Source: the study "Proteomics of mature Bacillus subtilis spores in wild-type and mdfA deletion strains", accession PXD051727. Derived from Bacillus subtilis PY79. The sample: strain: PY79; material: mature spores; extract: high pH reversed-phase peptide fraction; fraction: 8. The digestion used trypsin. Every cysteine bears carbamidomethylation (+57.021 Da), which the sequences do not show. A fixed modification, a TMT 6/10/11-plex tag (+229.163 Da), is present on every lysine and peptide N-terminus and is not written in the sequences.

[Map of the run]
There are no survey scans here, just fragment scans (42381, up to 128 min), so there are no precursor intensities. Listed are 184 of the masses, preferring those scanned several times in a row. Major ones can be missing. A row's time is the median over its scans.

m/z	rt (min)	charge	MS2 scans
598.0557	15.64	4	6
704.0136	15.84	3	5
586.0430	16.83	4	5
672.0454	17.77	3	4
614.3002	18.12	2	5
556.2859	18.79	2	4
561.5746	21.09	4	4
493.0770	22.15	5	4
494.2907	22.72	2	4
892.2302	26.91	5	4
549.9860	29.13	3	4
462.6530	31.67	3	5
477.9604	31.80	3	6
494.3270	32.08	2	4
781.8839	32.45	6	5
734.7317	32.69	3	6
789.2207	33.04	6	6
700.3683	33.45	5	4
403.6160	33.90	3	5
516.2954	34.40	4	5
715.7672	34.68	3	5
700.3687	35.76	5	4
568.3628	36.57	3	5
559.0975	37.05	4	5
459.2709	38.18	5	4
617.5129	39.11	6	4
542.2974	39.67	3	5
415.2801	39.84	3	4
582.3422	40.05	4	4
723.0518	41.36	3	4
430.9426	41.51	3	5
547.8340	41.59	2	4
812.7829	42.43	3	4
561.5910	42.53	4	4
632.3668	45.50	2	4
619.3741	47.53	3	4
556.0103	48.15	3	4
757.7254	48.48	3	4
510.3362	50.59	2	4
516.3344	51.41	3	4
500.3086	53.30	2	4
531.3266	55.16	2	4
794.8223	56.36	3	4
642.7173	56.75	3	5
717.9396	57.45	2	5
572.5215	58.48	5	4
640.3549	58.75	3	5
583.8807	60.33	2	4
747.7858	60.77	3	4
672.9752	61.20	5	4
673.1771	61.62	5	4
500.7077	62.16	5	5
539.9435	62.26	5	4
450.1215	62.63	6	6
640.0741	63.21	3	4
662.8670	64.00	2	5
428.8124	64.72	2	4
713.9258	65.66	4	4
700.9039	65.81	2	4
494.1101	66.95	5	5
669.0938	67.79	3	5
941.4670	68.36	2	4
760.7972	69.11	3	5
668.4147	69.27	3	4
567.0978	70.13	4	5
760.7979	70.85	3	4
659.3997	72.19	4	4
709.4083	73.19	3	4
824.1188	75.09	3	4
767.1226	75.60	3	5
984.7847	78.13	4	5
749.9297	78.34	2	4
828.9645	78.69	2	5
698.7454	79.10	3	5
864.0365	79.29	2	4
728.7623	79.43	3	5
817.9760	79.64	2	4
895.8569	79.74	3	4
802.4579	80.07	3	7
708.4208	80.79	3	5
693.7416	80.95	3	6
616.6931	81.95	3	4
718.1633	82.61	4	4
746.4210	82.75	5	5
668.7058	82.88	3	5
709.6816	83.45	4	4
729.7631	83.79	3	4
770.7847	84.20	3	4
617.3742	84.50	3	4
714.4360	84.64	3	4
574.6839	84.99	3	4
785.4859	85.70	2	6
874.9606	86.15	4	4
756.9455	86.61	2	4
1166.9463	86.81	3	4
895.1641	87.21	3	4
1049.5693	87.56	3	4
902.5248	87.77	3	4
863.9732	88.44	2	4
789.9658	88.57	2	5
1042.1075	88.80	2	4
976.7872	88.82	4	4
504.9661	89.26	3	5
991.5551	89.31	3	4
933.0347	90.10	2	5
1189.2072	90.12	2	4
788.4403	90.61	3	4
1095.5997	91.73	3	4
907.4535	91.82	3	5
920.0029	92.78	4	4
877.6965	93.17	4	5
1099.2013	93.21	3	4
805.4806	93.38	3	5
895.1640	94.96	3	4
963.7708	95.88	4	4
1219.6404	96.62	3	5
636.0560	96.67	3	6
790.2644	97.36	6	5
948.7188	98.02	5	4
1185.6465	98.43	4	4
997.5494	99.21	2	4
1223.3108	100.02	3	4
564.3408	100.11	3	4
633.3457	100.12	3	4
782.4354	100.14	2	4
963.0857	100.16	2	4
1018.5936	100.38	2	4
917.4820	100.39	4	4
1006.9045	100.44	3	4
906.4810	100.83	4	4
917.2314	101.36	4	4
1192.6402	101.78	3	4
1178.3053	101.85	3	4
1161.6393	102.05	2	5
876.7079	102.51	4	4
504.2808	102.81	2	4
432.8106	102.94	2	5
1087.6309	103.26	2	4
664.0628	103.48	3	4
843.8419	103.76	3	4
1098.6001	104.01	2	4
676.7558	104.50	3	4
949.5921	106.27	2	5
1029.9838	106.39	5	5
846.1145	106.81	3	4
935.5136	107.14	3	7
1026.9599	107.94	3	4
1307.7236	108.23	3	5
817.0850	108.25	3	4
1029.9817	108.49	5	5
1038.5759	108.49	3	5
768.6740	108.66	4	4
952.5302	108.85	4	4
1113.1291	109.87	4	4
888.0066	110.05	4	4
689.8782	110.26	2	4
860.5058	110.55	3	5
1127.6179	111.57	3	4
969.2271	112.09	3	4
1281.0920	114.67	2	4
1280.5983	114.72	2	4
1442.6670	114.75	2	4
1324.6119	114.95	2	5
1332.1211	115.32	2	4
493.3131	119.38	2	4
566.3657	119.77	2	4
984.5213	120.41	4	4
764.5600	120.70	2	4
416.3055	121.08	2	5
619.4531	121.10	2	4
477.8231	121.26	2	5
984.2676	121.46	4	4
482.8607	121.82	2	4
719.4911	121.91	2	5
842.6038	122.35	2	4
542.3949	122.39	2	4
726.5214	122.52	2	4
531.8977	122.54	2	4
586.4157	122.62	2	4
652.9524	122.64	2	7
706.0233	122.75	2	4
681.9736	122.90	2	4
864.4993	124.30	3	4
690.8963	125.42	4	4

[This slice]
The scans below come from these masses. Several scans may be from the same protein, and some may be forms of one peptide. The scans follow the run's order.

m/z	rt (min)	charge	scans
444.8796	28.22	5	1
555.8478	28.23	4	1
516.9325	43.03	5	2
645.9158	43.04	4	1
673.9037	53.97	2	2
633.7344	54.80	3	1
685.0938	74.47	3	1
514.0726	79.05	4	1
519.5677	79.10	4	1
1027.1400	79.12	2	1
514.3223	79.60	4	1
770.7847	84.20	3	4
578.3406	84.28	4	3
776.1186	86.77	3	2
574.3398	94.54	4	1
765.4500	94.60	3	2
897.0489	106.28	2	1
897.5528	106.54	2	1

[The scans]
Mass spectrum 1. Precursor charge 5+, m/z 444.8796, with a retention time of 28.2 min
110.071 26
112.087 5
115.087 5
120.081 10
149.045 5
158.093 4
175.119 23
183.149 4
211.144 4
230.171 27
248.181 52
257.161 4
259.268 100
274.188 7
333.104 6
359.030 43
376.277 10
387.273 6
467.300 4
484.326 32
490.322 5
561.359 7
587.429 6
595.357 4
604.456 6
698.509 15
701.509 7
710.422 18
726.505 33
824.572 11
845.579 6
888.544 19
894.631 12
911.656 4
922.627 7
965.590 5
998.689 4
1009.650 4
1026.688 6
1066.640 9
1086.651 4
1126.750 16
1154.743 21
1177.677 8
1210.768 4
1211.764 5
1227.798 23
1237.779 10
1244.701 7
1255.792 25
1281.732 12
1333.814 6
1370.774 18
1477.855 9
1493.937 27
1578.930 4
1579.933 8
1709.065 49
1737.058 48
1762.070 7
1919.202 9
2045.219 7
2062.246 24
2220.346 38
Possible peptides:
1) KRPVSQTVRPEPIVR, probability 0.99
Assignments:
| m/z | ion |
|---|---|
| 175.119 | y1 |
| 274.188 | y2 |
| 387.273 | y3 |
| 484.326 | y4 |
| 710.422 | y6 |
| 965.590 | y8 |
| 1066.640 | y9 |
| 1281.732 | y11 |
| 1477.855 | y13 |
| 587.429 | b1 |
| 1026.688 | b5 |
| 1154.743 | b6 |
| 1255.792 | b7 |
| 1737.058 | b11 |
| 158.093 | y1-NH3 |
| 257.161 | y2-NH3 |
| 467.300 | y4-NH3 |
| 595.357 | y5-H2O |
| 1177.677 | y10-NH3 |
| 726.505 | b2-NH3 |
| 922.627 | b4-NH3 |
| 1009.650 | b5-NH3 |
| 1237.779 | b7-H2O |
| 1493.937 | b9-NH3 |
| 998.689 | a5 |
| 1126.750 | a6 |
| 1227.798 | a7 |
| 1709.065 | a11 |
| 112.087 | immonium R-NH3 |
| 230.171 | intact tag |

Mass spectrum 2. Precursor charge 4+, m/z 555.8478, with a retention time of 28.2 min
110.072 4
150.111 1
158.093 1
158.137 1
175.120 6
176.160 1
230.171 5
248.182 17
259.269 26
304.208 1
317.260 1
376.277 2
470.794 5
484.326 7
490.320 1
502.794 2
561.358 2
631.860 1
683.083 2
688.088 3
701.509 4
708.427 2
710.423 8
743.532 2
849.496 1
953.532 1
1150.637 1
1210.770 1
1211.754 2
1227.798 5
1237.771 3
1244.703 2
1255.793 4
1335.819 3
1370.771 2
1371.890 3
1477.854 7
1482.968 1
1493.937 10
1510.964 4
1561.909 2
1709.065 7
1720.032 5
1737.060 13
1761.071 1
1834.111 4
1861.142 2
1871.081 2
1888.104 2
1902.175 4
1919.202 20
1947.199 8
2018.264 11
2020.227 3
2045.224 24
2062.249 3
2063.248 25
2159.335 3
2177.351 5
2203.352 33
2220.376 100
Same neutral mass as scan 1, at another charge and at about the same time. Shared peaks include scan 1's b7, b11, y1, y4, y6 and y13.
Possible peptides:
1) KRPVSQTVRPEPIVR, probability 0.99
Assignments:
| m/z | ion |
|---|---|
| 175.120 | y1 |
| 484.326 | y4 |
| 710.423 | y6 |
| 1477.854 | y13 |
| 743.532 | b2 |
| 1255.793 | b7 |
| 1510.964 | b9 |
| 1737.060 | b11 |
| 1834.111 | b12 |
| 1947.199 | b13 |
| 158.093 | y1-NH3 |
| 849.496 | y7-NH3 |
| 1493.937 | b9-NH3 |
| 1720.032 | b11-NH3 |
| 1227.798 | a7 |
| 1482.968 | a9 |
| 1709.065 | a11 |
| 1919.202 | a13 |
| 2220.376 | precursor |
| 230.171 | intact tag |

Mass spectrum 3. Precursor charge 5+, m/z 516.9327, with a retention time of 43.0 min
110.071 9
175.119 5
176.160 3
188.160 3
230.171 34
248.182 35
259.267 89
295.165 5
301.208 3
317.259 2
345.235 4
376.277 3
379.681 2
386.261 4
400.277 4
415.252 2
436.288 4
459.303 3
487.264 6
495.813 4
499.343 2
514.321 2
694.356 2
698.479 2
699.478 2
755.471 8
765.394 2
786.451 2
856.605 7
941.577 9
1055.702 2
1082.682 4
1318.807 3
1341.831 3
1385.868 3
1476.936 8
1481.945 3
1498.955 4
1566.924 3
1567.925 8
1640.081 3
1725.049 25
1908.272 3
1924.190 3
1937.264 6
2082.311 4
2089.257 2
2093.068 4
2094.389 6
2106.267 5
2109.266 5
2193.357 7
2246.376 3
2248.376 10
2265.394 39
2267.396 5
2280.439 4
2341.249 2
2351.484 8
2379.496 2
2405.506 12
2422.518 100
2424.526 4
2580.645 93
Possible peptides:
1) AVVKPELSKPKPGTGR, probability 0.90
Assignments:
| m/z | ion |
|---|---|
| 175.119 | y1 |
| 487.264 | y5 |
| 941.577 | y7 |
| 1385.868 | y9 |
| 1498.955 | y10 |
| 1725.049 | y12 |
| 2082.311 | y13 |
| 2280.439 | y15 |
| 301.208 | b1 |
| 400.277 | b2 |
| 499.343 | b3 |
| 856.605 | b4 |
| 1640.081 | b9 |
| 2094.389 | b11 |
| 2580.645 | precursor |
| 230.171 | intact tag |

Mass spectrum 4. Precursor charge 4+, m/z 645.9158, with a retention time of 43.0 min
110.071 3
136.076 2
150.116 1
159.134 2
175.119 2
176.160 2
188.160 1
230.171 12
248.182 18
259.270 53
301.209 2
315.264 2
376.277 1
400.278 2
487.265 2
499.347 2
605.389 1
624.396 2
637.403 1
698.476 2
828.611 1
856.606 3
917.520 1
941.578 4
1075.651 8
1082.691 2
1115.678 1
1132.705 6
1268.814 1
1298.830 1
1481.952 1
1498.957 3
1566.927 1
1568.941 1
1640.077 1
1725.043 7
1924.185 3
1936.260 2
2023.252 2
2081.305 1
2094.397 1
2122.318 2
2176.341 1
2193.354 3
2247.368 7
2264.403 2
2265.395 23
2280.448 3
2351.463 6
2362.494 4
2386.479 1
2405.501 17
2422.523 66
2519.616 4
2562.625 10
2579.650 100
Same neutral mass as scan 3, in a different charge state and at about the same time. Recurring here: scan 3's b9, b11, y1, y5, y7, y10, y12 and y15.
Possible peptides:
1) AVVKPELSKPKPGTGR, probability 0.90
Assignments:
| m/z | ion |
|---|---|
| 175.119 | y1 |
| 487.265 | y5 |
| 941.578 | y7 |
| 1298.830 | y8 |
| 1498.957 | y10 |
| 1725.043 | y12 |
| 2280.448 | y15 |
| 301.209 | b1 |
| 400.278 | b2 |
| 499.347 | b3 |
| 856.606 | b4 |
| 1640.077 | b9 |
| 2094.397 | b11 |
| 828.611 | a4 |
| 230.171 | intact tag |

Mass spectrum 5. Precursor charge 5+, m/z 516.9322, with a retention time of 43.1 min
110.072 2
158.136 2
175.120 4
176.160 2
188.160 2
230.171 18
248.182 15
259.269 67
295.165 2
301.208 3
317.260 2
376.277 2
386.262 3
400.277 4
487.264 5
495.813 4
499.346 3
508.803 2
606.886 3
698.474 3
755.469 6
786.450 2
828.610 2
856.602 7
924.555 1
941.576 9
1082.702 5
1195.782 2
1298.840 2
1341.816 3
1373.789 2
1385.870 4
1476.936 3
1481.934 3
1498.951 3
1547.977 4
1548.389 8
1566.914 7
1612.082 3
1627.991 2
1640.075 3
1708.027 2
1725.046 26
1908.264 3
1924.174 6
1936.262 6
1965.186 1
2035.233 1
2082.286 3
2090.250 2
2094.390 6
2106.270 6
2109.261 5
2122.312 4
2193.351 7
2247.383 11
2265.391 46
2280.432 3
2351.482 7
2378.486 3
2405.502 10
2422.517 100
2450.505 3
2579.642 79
Same precursor as scan 3 and at about the same time. Recurring here: that scan's b11, y1, y5, y7, y9, y10, y12 and y15.
Possible peptides:
1) AVVKPELSKPKPGTGR, probability 0.99
Assignments:
| m/z | ion |
|---|---|
| 175.120 | y1 |
| 487.264 | y5 |
| 941.576 | y7 |
| 1298.840 | y8 |
| 1385.870 | y9 |
| 1498.951 | y10 |
| 1627.991 | y11 |
| 1725.046 | y12 |
| 2280.432 | y15 |
| 301.208 | b1 |
| 400.277 | b2 |
| 499.346 | b3 |
| 856.602 | b4 |
| 1082.702 | b6 |
| 1195.782 | b7 |
| 1640.075 | b9 |
| 2094.390 | b11 |
| 924.555 | y7-NH3 |
| 1481.934 | y10-NH3 |
| 1708.027 | y12-NH3 |
| 828.610 | a4 |
| 1612.082 | a9 |
| 230.171 | intact tag |

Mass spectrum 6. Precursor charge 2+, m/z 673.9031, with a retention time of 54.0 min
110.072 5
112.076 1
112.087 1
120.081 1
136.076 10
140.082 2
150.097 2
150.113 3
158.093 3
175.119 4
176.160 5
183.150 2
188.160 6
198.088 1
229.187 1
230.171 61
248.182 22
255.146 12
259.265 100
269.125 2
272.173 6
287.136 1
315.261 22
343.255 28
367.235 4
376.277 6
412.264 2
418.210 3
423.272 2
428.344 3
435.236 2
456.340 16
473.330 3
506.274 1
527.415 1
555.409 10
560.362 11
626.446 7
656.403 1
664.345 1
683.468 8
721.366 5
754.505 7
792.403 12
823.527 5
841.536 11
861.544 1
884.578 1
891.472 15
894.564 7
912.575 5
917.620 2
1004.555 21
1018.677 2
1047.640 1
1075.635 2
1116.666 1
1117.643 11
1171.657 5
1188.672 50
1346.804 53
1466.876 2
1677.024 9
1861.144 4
Possible peptides:
1) LIVAGASAYPR, probability 0.99
Assignments:
| m/z | ion |
|---|---|
| 175.119 | y1 |
| 272.173 | y2 |
| 435.236 | y3 |
| 506.274 | y4 |
| 664.345 | y6 |
| 721.366 | y7 |
| 792.403 | y8 |
| 891.472 | y9 |
| 1004.555 | y10 |
| 343.255 | b1 |
| 456.340 | b2 |
| 555.409 | b3 |
| 626.446 | b4 |
| 683.468 | b5 |
| 754.505 | b6 |
| 841.536 | b7 |
| 912.575 | b8 |
| 1075.635 | b9 |
| 158.093 | y1-NH3 |
| 255.146 | y2-NH3 |
| 418.210 | y3-NH3 |
| 823.527 | b7-H2O |
| 894.564 | b8-H2O |
| 315.261 | a1 |
| 428.344 | a2 |
| 527.415 | a3 |
| 884.578 | a8 |
| 1047.640 | a9 |
| 1346.804 | precursor |
| 287.136 | internal AGAS |
| 112.087 | immonium R-NH3 |
| 136.076 | immonium Y |
| 230.171 | intact tag |

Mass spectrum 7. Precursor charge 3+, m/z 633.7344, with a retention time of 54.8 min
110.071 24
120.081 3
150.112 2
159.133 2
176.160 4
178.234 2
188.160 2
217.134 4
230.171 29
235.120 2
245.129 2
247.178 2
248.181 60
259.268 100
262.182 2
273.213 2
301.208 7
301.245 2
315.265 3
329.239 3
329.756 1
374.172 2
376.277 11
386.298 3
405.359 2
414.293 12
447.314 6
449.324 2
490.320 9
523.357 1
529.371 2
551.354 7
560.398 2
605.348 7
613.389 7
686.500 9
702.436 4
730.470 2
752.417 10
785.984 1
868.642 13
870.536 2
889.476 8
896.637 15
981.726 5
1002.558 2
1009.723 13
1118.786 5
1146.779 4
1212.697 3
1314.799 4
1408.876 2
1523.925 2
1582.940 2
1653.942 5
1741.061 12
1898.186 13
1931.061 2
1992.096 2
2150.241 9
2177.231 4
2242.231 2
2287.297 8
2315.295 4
Possible peptides:
1) VKPILHFDNK as its M+1 isotope, probability 0.99
Assignments:
| m/z | ion |
|---|---|
| 376.277 | y1 |
| 490.320 | y2 |
| 605.348 | y3 |
| 752.417 | y4 |
| 889.476 | y5 |
| 1002.558 | y6 |
| 1212.697 | y8 |
| 329.239 | b1 |
| 686.500 | b2 |
| 896.637 | b4 |
| 1009.723 | b5 |
| 1146.779 | b6 |
| 1408.876 | b8 |
| 301.245 | a1 |
| 868.642 | a4 |
| 981.726 | a5 |
| 1118.786 | a6 |
| 1898.186 | precursor |
| 110.071 | immonium H |
| 120.081 | immonium F |
| 230.171 | intact tag |

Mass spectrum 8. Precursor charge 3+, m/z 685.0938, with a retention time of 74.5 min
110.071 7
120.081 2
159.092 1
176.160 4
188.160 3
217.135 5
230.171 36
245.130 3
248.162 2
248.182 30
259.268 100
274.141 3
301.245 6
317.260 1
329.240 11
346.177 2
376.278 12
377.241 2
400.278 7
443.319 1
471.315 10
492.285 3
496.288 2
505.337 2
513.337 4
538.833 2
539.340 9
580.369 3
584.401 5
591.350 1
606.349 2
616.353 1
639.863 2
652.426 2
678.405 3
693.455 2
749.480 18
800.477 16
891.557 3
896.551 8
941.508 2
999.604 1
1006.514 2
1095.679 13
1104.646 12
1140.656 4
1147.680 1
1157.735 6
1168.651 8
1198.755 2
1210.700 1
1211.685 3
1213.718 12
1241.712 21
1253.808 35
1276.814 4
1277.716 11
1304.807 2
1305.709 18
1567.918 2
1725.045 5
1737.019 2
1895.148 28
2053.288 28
Possible peptides:
1) VAALTDKFPLYK, probability 0.99
Assignments:
| m/z | ion |
|---|---|
| 376.278 | y1 |
| 539.340 | y2 |
| 652.426 | y3 |
| 749.480 | y4 |
| 896.551 | y5 |
| 1253.808 | y6 |
| 1725.045 | y11 |
| 329.240 | b1 |
| 400.278 | b2 |
| 471.315 | b3 |
| 584.401 | b4 |
| 800.477 | b6 |
| 1157.735 | b7 |
| 1304.807 | b8 |
| 301.245 | a1 |
| 443.319 | a3 |
| 1276.814 | a8 |
| 2053.288 | precursor |
| 120.081 | immonium F |
| 230.171 | intact tag |

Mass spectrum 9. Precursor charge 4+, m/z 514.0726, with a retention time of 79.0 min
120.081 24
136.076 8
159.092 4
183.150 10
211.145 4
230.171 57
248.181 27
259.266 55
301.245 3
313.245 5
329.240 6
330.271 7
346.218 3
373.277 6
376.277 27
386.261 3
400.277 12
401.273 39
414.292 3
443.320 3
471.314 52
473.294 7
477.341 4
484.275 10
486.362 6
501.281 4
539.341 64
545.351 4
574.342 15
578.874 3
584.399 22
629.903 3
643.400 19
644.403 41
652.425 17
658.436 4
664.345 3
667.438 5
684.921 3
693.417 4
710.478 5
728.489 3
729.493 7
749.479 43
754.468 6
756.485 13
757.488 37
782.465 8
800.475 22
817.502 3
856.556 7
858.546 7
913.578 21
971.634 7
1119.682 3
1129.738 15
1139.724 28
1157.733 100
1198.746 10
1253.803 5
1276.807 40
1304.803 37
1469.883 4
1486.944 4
The same neutral mass as scan 8, in a different charge state, but 5 min later. The peaks in common include scan 8's b6, b7, b8, y1, y2, y3, y4 and y6.
Possible peptides:
1) VAALTDKFPLYK, probability 0.99
Assignments:
| m/z | ion |
|---|---|
| 376.277 | y1 |
| 539.341 | y2 |
| 652.425 | y3 |
| 749.479 | y4 |
| 1253.803 | y6 |
| 684.921 | y7 2+ |
| 1469.883 | y8 |
| 329.240 | b1 |
| 400.277 | b2 |
| 471.314 | b3 |
| 584.399 | b4 |
| 800.475 | b6 |
| 1157.733 | b7 |
| 1304.803 | b8 |
| 667.438 | b5-H2O |
| 782.465 | b6-H2O |
| 1139.724 | b7-H2O |
| 301.245 | a1 |
| 443.320 | a3 |
| 1129.738 | a7 |
| 1276.807 | a8 |
| 183.150 | internal PL-CO |
| 211.145 | internal PL |
| 473.294 | internal DK |
| 574.342 | internal TDK |
| 120.081 | immonium F |
| 136.076 | immonium Y |
| 230.171 | intact tag |

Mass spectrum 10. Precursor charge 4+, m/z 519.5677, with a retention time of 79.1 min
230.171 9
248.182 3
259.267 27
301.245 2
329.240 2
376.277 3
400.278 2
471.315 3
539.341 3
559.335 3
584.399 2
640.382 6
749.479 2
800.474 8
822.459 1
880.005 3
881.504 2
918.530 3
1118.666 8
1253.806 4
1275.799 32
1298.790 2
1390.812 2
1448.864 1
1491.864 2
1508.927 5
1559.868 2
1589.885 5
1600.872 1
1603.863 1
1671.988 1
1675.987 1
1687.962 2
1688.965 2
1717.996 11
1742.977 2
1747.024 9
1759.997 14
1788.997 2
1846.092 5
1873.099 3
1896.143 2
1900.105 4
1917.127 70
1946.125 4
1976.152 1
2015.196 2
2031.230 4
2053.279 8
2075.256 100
Possible peptides:
1) VAALTDKFPLYK, carrying a sodium ion in place of a proton (+21.982 Da) at an undetermined site, probability 0.40
2) none of these, probability 0.60
Assignments:
| m/z | ion |
|---|---|
| 376.277 | y1 |
| 539.341 | y2 |
| 749.479 | y4 |
| 1253.806 | y6 |
| 1390.812 | y7 |
| 1491.864 | y8 |
| 1675.987 | y10 |
| 559.335 | y10 3+ |
| 1747.024 | y11 |
| 329.240 | b1 |
| 400.278 | b2 |
| 471.315 | b3 |
| 584.399 | b4 |
| 822.459 | b6 |
| 301.245 | a1 |
| 2075.256 | precursor |
| 230.171 | intact tag |

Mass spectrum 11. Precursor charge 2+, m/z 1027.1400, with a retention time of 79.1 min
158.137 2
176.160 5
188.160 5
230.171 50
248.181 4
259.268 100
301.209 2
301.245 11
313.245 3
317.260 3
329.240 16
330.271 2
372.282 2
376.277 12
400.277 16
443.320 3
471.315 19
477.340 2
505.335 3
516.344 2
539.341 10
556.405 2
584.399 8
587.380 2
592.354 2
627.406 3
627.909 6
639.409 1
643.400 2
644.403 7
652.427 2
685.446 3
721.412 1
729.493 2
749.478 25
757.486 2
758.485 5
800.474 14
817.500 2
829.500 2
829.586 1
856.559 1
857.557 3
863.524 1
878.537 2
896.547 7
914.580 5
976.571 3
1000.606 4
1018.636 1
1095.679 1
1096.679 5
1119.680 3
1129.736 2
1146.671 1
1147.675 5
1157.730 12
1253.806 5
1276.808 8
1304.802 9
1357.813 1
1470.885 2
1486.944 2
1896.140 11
Same neutral mass as scan 9, in a different charge state and at about the same time. Shared peaks include scan 9's b6, b7, b8, y1, y2, y3, y4 and y6.
Possible peptides:
1) VAALTDKFPLYK, probability 0.99
Assignments:
| m/z | ion |
|---|---|
| 376.277 | y1 |
| 539.341 | y2 |
| 652.427 | y3 |
| 749.478 | y4 |
| 896.547 | y5 |
| 1253.806 | y6 |
| 627.406 | y6 2+ |
| 329.240 | b1 |
| 400.277 | b2 |
| 471.315 | b3 |
| 584.399 | b4 |
| 685.446 | b5 |
| 800.474 | b6 |
| 1157.730 | b7 |
| 1304.802 | b8 |
| 301.245 | a1 |
| 372.282 | a2 |
| 443.320 | a3 |
| 556.405 | a4 |
| 1129.736 | a7 |
| 1276.808 | a8 |
| 1018.636 | precursor-NH3 2+ |
| 721.412 | internal TDKF |
| 230.171 | intact tag |

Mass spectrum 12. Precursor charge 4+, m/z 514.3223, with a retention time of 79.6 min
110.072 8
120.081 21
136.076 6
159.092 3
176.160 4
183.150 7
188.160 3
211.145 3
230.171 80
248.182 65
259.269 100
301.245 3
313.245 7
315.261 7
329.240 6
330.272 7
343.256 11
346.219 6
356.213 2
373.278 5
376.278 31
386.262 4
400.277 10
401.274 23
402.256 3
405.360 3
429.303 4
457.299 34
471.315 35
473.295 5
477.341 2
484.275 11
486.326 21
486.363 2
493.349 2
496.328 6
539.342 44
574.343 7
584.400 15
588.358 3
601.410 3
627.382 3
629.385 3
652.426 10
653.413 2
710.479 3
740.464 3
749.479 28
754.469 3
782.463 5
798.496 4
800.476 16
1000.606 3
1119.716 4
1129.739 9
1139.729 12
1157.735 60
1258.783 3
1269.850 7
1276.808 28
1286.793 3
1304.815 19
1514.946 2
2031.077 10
Possible peptides:
1) VAALTDKFPLYK as its M+1 isotope, probability 0.99
Assignments:
| m/z | ion |
|---|---|
| 376.278 | y1 |
| 539.342 | y2 |
| 652.426 | y3 |
| 749.479 | y4 |
| 329.240 | b1 |
| 400.277 | b2 |
| 471.315 | b3 |
| 584.400 | b4 |
| 800.476 | b6 |
| 1157.735 | b7 |
| 1304.815 | b8 |
| 1514.946 | b10 |
| 782.463 | b6-H2O |
| 1139.729 | b7-H2O |
| 1286.793 | b8-H2O |
| 301.245 | a1 |
| 1129.739 | a7 |
| 1276.808 | a8 |
| 574.343 | internal TDK |
| 120.081 | immonium F |
| 136.076 | immonium Y |
| 230.171 | intact tag |

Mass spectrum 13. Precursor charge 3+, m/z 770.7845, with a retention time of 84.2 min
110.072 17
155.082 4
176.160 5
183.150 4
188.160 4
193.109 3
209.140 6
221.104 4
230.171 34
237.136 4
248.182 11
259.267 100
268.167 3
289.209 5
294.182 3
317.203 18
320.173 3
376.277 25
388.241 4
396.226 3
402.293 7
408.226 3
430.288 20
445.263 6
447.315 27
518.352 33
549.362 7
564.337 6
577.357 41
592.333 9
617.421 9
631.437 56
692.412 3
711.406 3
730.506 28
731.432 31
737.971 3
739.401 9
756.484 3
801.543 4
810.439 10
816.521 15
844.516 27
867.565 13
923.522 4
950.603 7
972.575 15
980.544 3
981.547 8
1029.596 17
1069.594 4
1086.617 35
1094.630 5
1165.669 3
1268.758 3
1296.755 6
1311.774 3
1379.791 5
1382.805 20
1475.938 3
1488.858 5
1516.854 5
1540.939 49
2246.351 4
Possible peptides:
1) SIFPGIQGGPLM[Oxidation]HVIAAK, probability 0.99
Assignments:
| m/z | ion |
|---|---|
| 376.277 | y1 |
| 447.315 | y2 |
| 518.352 | y3 |
| 631.437 | y4 |
| 730.506 | y5 |
| 867.565 | y6 |
| 317.203 | b1 |
| 430.288 | b2 |
| 577.357 | b3 |
| 731.432 | b5 |
| 844.516 | b6 |
| 972.575 | b7 |
| 1029.596 | b8 |
| 1086.617 | b9 |
| 1296.755 | b11 |
| 950.603 | y7-CH4SO |
| 1069.594 | b9-NH3 |
| 1165.669 | b10-H2O |
| 1379.791 | b12-CH4SO |
| 1516.854 | b13-CH4SO |
| 923.522 | b16-H2O 2+ |
| 289.209 | a1 |
| 402.293 | a2 |
| 549.362 | a3 |
| 816.521 | a6 |
| 1268.758 | a11 |
| 155.082 | internal PG |
| 209.140 | internal HV-CO |
| 237.136 | internal HV |
| 268.167 | internal PGI |
| 396.226 | internal PGIQ |
| 110.072 | immonium H |
| 230.171 | intact tag |

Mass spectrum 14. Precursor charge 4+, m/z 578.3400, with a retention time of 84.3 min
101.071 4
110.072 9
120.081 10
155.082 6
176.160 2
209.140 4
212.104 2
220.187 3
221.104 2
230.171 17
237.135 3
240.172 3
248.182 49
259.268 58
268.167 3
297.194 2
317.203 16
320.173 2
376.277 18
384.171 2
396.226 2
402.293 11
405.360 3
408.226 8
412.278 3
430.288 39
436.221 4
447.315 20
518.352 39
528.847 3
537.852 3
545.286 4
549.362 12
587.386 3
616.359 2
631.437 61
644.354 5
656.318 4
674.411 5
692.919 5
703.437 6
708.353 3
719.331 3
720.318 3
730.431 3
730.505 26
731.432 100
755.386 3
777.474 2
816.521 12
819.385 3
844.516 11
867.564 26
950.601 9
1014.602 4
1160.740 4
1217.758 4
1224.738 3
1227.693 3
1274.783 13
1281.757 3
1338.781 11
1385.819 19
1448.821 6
Same neutral mass as scan 13, in a different charge state and at about the same time. The peaks in common include scan 13's b5, b6, y1, y2, y3, y4, y5 and y6.
Possible peptides:
1) SIFPGIQGGPLM[Oxidation]HVIAAK, probability 0.99
Assignments:
| m/z | ion |
|---|---|
| 376.277 | y1 |
| 447.315 | y2 |
| 518.352 | y3 |
| 631.437 | y4 |
| 730.505 | y5 |
| 867.564 | y6 |
| 1014.602 | y7 |
| 1224.738 | y9 |
| 1281.757 | y10 |
| 1338.781 | y11 |
| 317.203 | b1 |
| 430.288 | b2 |
| 674.411 | b4 |
| 731.432 | b5 |
| 844.516 | b6 |
| 950.601 | y7-CH4SO |
| 1160.740 | y9-CH4SO |
| 1217.758 | y10-CH4SO |
| 1274.783 | y11-CH4SO |
| 412.278 | b2-H2O |
| 402.293 | a2 |
| 549.362 | a3 |
| 703.437 | a5 |
| 816.521 | a6 |
| 155.082 | internal PG |
| 209.140 | internal HV-CO |
| 212.104 | internal GGP |
| 237.135 | internal HV |
| 268.167 | internal PGI |
| 384.171 | internal M[Oxidation]HV |
| 396.226 | internal PGIQ |
| 101.071 | immonium Q |
| 110.072 | immonium H |
| 120.081 | immonium F |
| 230.171 | intact tag |

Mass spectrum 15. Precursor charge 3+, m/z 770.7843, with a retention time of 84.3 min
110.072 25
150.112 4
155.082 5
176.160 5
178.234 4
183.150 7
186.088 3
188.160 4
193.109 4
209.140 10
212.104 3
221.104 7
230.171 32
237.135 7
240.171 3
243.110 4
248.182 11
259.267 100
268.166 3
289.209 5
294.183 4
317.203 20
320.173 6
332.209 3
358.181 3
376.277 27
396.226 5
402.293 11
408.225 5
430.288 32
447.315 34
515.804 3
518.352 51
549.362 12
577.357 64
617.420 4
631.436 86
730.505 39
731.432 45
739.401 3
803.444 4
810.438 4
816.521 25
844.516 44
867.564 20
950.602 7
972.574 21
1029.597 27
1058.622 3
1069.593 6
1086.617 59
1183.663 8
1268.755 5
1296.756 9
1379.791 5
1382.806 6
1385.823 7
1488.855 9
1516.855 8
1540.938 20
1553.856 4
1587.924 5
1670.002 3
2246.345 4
Same neutral mass as scan 14, in a different charge state and at about the same time. Shared peaks include that scan's b5, b6, y1, y2, y3, y4, y5 and y6.
Possible peptides:
1) SIFPGIQGGPLM[Oxidation]HVIAAK, probability 0.99
Assignments:
| m/z | ion |
|---|---|
| 376.277 | y1 |
| 447.315 | y2 |
| 518.352 | y3 |
| 631.436 | y4 |
| 730.505 | y5 |
| 867.564 | y6 |
| 317.203 | b1 |
| 430.288 | b2 |
| 577.357 | b3 |
| 731.432 | b5 |
| 844.516 | b6 |
| 972.574 | b7 |
| 1029.597 | b8 |
| 1086.617 | b9 |
| 1183.663 | b10 |
| 1296.756 | b11 |
| 950.602 | y7-CH4SO |
| 1670.002 | y15-CH4SO |
| 1069.593 | b9-NH3 |
| 1379.791 | b12-CH4SO |
| 1516.855 | b13-CH4SO |
| 289.209 | a1 |
| 402.293 | a2 |
| 549.362 | a3 |
| 816.521 | a6 |
| 1058.622 | a9 |
| 1268.755 | a11 |
| 155.082 | internal PG |
| 186.088 | internal QG |
| 209.140 | internal HV-CO |
| 212.104 | internal GGP |
| 237.135 | internal HV |
| 243.110 | internal QGG |
| 268.166 | internal PGI |
| 358.181 | internal PLM[Oxidation] |
| 396.226 | internal PGIQ |
| 110.072 | immonium H |
| 230.171 | intact tag |

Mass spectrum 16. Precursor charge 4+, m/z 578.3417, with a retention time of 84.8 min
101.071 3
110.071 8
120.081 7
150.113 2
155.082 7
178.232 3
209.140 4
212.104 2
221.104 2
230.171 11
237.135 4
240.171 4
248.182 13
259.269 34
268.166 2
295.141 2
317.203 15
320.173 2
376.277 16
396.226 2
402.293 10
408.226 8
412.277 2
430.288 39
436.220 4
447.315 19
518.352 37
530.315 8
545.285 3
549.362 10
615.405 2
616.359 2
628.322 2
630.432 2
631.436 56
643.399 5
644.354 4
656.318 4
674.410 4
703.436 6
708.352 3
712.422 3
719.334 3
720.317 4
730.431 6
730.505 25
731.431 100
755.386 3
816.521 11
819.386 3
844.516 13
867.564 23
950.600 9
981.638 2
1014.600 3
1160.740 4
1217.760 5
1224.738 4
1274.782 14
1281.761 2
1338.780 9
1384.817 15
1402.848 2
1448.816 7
The same neutral mass as scan 13, at another charge. Shared peaks include that scan's b5, b6, y1, y2, y3, y4, y5 and y6.
Possible peptides:
1) SIFPGIQGGPLM[Oxidation]HVIAAK, probability 0.99
Assignments:
| m/z | ion |
|---|---|
| 376.277 | y1 |
| 447.315 | y2 |
| 518.352 | y3 |
| 631.436 | y4 |
| 730.505 | y5 |
| 867.564 | y6 |
| 1014.600 | y7 |
| 1224.738 | y9 |
| 1281.761 | y10 |
| 1338.780 | y11 |
| 317.203 | b1 |
| 430.288 | b2 |
| 674.410 | b4 |
| 731.431 | b5 |
| 844.516 | b6 |
| 950.600 | y7-CH4SO |
| 1160.740 | y9-CH4SO |
| 1217.760 | y10-CH4SO |
| 1274.782 | y11-CH4SO |
| 1402.848 | y12-CH4SO |
| 412.277 | b2-H2O |
| 402.293 | a2 |
| 549.362 | a3 |
| 703.436 | a5 |
| 816.521 | a6 |
| 155.082 | internal PG |
| 209.140 | internal HV-CO |
| 212.104 | internal GGP |
| 237.135 | internal HV |
| 268.166 | internal PGI |
| 396.226 | internal PGIQ |
| 101.071 | immonium Q |
| 110.071 | immonium H |
| 120.081 | immonium F |
| 230.171 | intact tag |

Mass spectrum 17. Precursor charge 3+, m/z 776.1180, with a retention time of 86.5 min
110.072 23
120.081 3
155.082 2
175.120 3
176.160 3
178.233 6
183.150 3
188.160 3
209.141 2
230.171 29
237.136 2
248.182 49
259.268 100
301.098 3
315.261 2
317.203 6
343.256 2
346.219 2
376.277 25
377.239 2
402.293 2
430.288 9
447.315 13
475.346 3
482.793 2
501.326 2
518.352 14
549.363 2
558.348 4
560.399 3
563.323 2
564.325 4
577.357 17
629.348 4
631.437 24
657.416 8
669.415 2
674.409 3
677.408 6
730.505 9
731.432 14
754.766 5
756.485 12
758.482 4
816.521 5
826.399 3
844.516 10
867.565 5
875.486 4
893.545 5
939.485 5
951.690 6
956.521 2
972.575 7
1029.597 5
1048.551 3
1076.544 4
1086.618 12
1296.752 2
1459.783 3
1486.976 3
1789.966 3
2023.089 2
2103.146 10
Compared with scan 16, this peptide measures about 15.99 Da heavier. Shared peaks include scan 16's b5, b6, y1, y2, y3, y4, y5 and y6.
Possible peptides:
1) SIFPGIQGGPLM[Dioxidation]HVIAAK, probability 0.90
Assignments:
| m/z | ion |
|---|---|
| 376.277 | y1 |
| 447.315 | y2 |
| 518.352 | y3 |
| 631.437 | y4 |
| 730.505 | y5 |
| 867.565 | y6 |
| 317.203 | b1 |
| 430.288 | b2 |
| 577.357 | b3 |
| 674.409 | b4 |
| 731.432 | b5 |
| 844.516 | b6 |
| 972.575 | b7 |
| 1029.597 | b8 |
| 1086.618 | b9 |
| 1296.752 | b11 |
| 1459.783 | b12 |
| 501.326 | y3-NH3 |
| 402.293 | a2 |
| 549.363 | a3 |
| 816.521 | a6 |
| 110.072 | immonium H |
| 120.081 | immonium F |
| 230.171 | intact tag |

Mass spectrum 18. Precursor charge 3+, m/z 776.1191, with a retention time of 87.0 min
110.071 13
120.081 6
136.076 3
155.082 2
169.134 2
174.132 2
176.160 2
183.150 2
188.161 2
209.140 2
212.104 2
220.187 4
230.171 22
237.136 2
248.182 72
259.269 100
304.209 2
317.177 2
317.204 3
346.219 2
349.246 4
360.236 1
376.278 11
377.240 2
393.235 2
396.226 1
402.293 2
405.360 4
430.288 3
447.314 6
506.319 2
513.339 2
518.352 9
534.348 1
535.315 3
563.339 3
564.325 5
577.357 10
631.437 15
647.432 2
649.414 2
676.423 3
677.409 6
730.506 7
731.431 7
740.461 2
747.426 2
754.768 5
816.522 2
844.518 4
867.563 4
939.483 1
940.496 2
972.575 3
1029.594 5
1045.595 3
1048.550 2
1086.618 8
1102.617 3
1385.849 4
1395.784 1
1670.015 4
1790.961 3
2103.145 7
Against scan 16, this peptide measures about 16.00 Da heavier. Shared peaks include scan 16's b5, b6, y1, y2, y3, y4, y5 and y6.
Possible peptides:
1) SIFPGIQGGP[Oxidation]LM[Oxidation]HVIAAK, probability 0.70
2) none of these, probability 0.30
Assignments:
| m/z | ion |
|---|---|
| 376.278 | y1 |
| 447.314 | y2 |
| 518.352 | y3 |
| 631.437 | y4 |
| 730.506 | y5 |
| 867.563 | y6 |
| 317.204 | b1 |
| 430.288 | b2 |
| 577.357 | b3 |
| 731.431 | b5 |
| 844.518 | b6 |
| 972.575 | b7 |
| 1029.594 | b8 |
| 1086.618 | b9 |
| 1395.784 | b12-CH4SO |
| 402.293 | a2 |
| 816.522 | a6 |
| 396.226 | internal PGIQ |
| 110.071 | immonium H |
| 120.081 | immonium F |
| 230.171 | intact tag |

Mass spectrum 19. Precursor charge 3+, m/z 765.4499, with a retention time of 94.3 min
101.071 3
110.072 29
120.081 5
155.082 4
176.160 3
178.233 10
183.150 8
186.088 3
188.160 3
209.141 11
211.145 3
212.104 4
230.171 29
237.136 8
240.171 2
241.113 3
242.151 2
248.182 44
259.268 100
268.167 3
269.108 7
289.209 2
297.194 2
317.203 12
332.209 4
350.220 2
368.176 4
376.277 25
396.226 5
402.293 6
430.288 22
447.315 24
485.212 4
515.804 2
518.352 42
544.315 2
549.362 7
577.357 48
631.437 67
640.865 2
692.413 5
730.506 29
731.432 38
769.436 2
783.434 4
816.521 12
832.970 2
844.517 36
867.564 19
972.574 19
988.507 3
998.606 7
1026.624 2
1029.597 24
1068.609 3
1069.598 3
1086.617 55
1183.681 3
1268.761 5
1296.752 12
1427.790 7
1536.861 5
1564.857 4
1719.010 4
Compared with scan 14, this peptide measures about 16.00 Da lighter. Shared peaks include that scan's b5, b6, y1, y2, y3, y4, y5 and y6. Moved by the same mass: that scan's y7 to 998.606.
Possible peptides:
1) SIFPGIQGGPLMHVIAAK, probability 0.99
Assignments:
| m/z | ion |
|---|---|
| 376.277 | y1 |
| 447.315 | y2 |
| 518.352 | y3 |
| 631.437 | y4 |
| 730.506 | y5 |
| 867.564 | y6 |
| 998.606 | y7 |
| 317.203 | b1 |
| 430.288 | b2 |
| 577.357 | b3 |
| 731.432 | b5 |
| 844.517 | b6 |
| 972.574 | b7 |
| 1029.597 | b8 |
| 1086.617 | b9 |
| 1183.681 | b10 |
| 1296.752 | b11 |
| 1427.790 | b12 |
| 1564.857 | b13 |
| 1068.609 | b9-H2O |
| 1069.598 | b9-NH3 |
| 289.209 | a1 |
| 402.293 | a2 |
| 549.362 | a3 |
| 816.521 | a6 |
| 1268.761 | a11 |
| 1536.861 | a13 |
| 155.082 | internal PG |
| 183.150 | internal PL-CO |
| 186.088 | internal QG |
| 209.141 | internal HV-CO |
| 211.145 | internal PL |
| 212.104 | internal GGP |
| 237.136 | internal HV |
| 241.113 | internal MH-CO |
| 242.151 | internal IQ |
| 268.167 | internal PGI |
| 269.108 | internal MH |
| 350.220 | internal HVI |
| 368.176 | internal MHV |
| 396.226 | internal PGIQ |
| 101.071 | immonium Q |
| 110.072 | immonium H |
| 120.081 | immonium F |
| 230.171 | intact tag |

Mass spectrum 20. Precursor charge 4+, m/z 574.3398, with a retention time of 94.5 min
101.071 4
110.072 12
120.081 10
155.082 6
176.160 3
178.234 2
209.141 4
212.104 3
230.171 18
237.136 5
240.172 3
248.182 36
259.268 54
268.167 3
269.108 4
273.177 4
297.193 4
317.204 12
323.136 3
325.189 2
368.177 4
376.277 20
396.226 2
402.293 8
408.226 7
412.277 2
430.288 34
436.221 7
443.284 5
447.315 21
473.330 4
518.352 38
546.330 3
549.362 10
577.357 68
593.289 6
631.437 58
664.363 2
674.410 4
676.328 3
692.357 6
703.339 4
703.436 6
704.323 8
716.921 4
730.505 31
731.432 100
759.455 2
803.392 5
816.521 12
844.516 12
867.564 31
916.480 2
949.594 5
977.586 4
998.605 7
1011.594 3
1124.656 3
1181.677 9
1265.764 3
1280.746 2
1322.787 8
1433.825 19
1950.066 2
The same neutral mass as scan 19, in a different charge state and at about the same time. The peaks in common include scan 19's b6, y1, y2, y3, y4, y5, y6 and y7.
Possible peptides:
1) SIFPGIQGGPLMHVIAAK, probability 0.99
Assignments:
| m/z | ion |
|---|---|
| 376.277 | y1 |
| 447.315 | y2 |
| 518.352 | y3 |
| 631.437 | y4 |
| 730.505 | y5 |
| 867.564 | y6 |
| 998.605 | y7 |
| 1265.764 | y10 |
| 1322.787 | y11 |
| 317.204 | b1 |
| 430.288 | b2 |
| 577.357 | b3 |
| 674.410 | b4 |
| 731.432 | b5 |
| 844.516 | b6 |
| 1433.825 | y12-NH3 |
| 412.277 | b2-H2O |
| 1011.594 | b8-H2O |
| 402.293 | a2 |
| 549.362 | a3 |
| 703.436 | a5 |
| 816.521 | a6 |
| 155.082 | internal PG |
| 209.141 | internal HV-CO |
| 212.104 | internal GGP |
| 237.136 | internal HV |
| 268.167 | internal PGI |
| 269.108 | internal MH |
| 325.189 | internal GGPL |
| 368.177 | internal MHV |
| 396.226 | internal PGIQ |
| 101.071 | immonium Q |
| 110.072 | immonium H |
| 120.081 | immonium F |
| 230.171 | intact tag |

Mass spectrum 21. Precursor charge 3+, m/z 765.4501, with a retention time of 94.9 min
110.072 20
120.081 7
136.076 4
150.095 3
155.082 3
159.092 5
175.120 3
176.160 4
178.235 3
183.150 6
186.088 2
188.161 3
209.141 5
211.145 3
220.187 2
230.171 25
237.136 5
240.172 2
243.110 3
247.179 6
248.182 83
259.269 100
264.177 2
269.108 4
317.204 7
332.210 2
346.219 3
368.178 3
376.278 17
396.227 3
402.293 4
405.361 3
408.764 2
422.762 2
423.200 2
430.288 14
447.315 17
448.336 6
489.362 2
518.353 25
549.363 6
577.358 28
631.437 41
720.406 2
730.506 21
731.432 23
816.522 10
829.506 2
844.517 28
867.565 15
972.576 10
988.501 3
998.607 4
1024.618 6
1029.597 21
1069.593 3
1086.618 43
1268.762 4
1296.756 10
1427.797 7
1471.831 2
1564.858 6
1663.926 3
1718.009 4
The same precursor as scan 19. Recurring here: that scan's b13, y1, y2, y3, y4, y5, y6 and y7.
Possible peptides:
1) SIFPGIQGGPLMHVIAAK, probability 0.99
Assignments:
| m/z | ion |
|---|---|
| 376.278 | y1 |
| 447.315 | y2 |
| 518.353 | y3 |
| 631.437 | y4 |
| 730.506 | y5 |
| 867.565 | y6 |
| 998.607 | y7 |
| 1718.009 | y15 |
| 317.204 | b1 |
| 430.288 | b2 |
| 577.358 | b3 |
| 731.432 | b5 |
| 844.517 | b6 |
| 972.576 | b7 |
| 1029.597 | b8 |
| 1086.618 | b9 |
| 1296.756 | b11 |
| 1427.797 | b12 |
| 1564.858 | b13 |
| 1663.926 | b14 |
| 1069.593 | b9-NH3 |
| 402.293 | a2 |
| 549.363 | a3 |
| 816.522 | a6 |
| 1268.762 | a11 |
| 155.082 | internal PG |
| 183.150 | internal PL-CO |
| 186.088 | internal QG |
| 209.141 | internal HV-CO |
| 211.145 | internal PL |
| 237.136 | internal HV |
| 243.110 | internal QGG |
| 269.108 | internal MH |
| 368.178 | internal MHV |
| 396.227 | internal PGIQ |
| 110.072 | immonium H |
| 120.081 | immonium F |
| 230.171 | intact tag |

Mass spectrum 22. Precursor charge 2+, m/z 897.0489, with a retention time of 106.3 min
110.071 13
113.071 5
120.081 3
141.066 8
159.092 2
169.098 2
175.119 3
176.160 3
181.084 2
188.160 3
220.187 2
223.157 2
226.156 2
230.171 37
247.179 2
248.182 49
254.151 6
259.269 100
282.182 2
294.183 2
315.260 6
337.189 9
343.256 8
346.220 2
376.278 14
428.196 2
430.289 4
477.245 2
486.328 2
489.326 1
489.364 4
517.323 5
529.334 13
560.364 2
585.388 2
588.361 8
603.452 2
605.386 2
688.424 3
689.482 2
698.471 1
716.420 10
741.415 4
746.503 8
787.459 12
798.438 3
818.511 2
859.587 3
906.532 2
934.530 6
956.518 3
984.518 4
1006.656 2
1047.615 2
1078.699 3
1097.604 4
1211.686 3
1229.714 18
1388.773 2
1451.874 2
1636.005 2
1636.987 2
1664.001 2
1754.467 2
Possible peptides:
1) LSSAQAFIGSLLK, probability 0.99
Assignments:
| m/z | ion |
|---|---|
| 376.278 | y1 |
| 489.364 | y2 |
| 689.482 | y4 |
| 746.503 | y5 |
| 859.587 | y6 |
| 1006.656 | y7 |
| 343.256 | b1 |
| 430.289 | b2 |
| 517.323 | b3 |
| 588.361 | b4 |
| 716.420 | b5 |
| 787.459 | b6 |
| 934.530 | b7 |
| 1047.615 | b8 |
| 315.260 | a1 |
| 489.326 | a3 |
| 560.364 | a4 |
| 688.424 | a5 |
| 906.532 | a7 |
| 120.081 | immonium F |
| 230.171 | intact tag |

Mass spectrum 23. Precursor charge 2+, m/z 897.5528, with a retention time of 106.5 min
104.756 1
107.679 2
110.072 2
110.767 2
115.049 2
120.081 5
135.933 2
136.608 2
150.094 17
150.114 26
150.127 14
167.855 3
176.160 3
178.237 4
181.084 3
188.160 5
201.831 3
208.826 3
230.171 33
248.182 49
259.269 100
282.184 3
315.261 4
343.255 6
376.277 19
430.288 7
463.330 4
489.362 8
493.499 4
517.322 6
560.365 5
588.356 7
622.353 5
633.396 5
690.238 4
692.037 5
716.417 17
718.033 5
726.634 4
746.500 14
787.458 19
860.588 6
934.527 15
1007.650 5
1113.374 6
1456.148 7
Possible peptides:
1) LSSAQAFIGSLLK as its M+1 isotope, probability 0.99
Assignments:
| m/z | ion |
|---|---|
| 376.277 | y1 |
| 489.362 | y2 |
| 746.500 | y5 |
| 343.255 | b1 |
| 430.288 | b2 |
| 517.322 | b3 |
| 588.356 | b4 |
| 716.417 | b5 |
| 787.458 | b6 |
| 934.527 | b7 |
| 315.261 | a1 |
| 560.365 | a4 |
| 120.081 | immonium F |
| 230.171 | intact tag |

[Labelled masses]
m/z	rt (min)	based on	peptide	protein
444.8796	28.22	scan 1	KRPVSQTVRPEPIVR	cheB
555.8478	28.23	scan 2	KRPVSQTVRPEPIVR	cheB
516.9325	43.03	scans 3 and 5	AVVKPELSKPKPGTGR	cheB
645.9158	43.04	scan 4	AVVKPELSKPKPGTGR	cheB
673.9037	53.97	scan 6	LIVAGASAYPR	glyA
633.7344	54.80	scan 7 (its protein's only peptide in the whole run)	VKPILHFDNK as its M+1 isotope	degV (rests on one peptide)
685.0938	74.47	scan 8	VAALTDKFPLYK	glyA
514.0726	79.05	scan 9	VAALTDKFPLYK	glyA
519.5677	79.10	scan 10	VAALTDKFPLYK with a sodium ion in place of a proton (+21.982 Da); the site is not settled (only a guess)	glyA, if the peptide is right
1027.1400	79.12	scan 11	VAALTDKFPLYK	glyA
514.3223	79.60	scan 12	VAALTDKFPLYK as its M+1 isotope	glyA
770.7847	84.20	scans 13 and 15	SIFPGIQGGPLM[Oxidation]HVIAAK	glyA
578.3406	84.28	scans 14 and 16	SIFPGIQGGPLM[Oxidation]HVIAAK	glyA
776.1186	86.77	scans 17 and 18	SIFPGIQGGPLM[Dioxidation]HVIAAK	glyA
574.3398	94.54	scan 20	SIFPGIQGGPLMHVIAAK	glyA
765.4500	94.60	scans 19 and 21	SIFPGIQGGPLMHVIAAK	glyA
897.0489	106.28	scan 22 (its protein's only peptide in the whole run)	LSSAQAFIGSLLK	degV (rests on one peptide)
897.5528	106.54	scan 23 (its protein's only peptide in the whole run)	LSSAQAFIGSLLK as its M+1 isotope	degV (rests on one peptide)

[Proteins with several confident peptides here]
- Scans 1, 2, 3, 4 and 5: 2 peptides of Protein-glutamate methylesterase/protein-glutamine glutaminase (cheB, Q05522). These scans cover residues 135-165 of its 357 residues.
- Scans 6, 8, 9, 11, 12, 13, 14, 15, 16, 17, 19, 20 and 21: 3 peptides of Serine hydroxymethyltransferase (glyA, P39148). These scans cover residues 166-176, 249-266 and 400-411 of its 415 residues. Scans 10 and 18 may belong here too.
- Scans 7, 22 and 23: 2 peptides of Protein DegV (degV, P32436). These scans cover residues 173-195 of its 281 residues.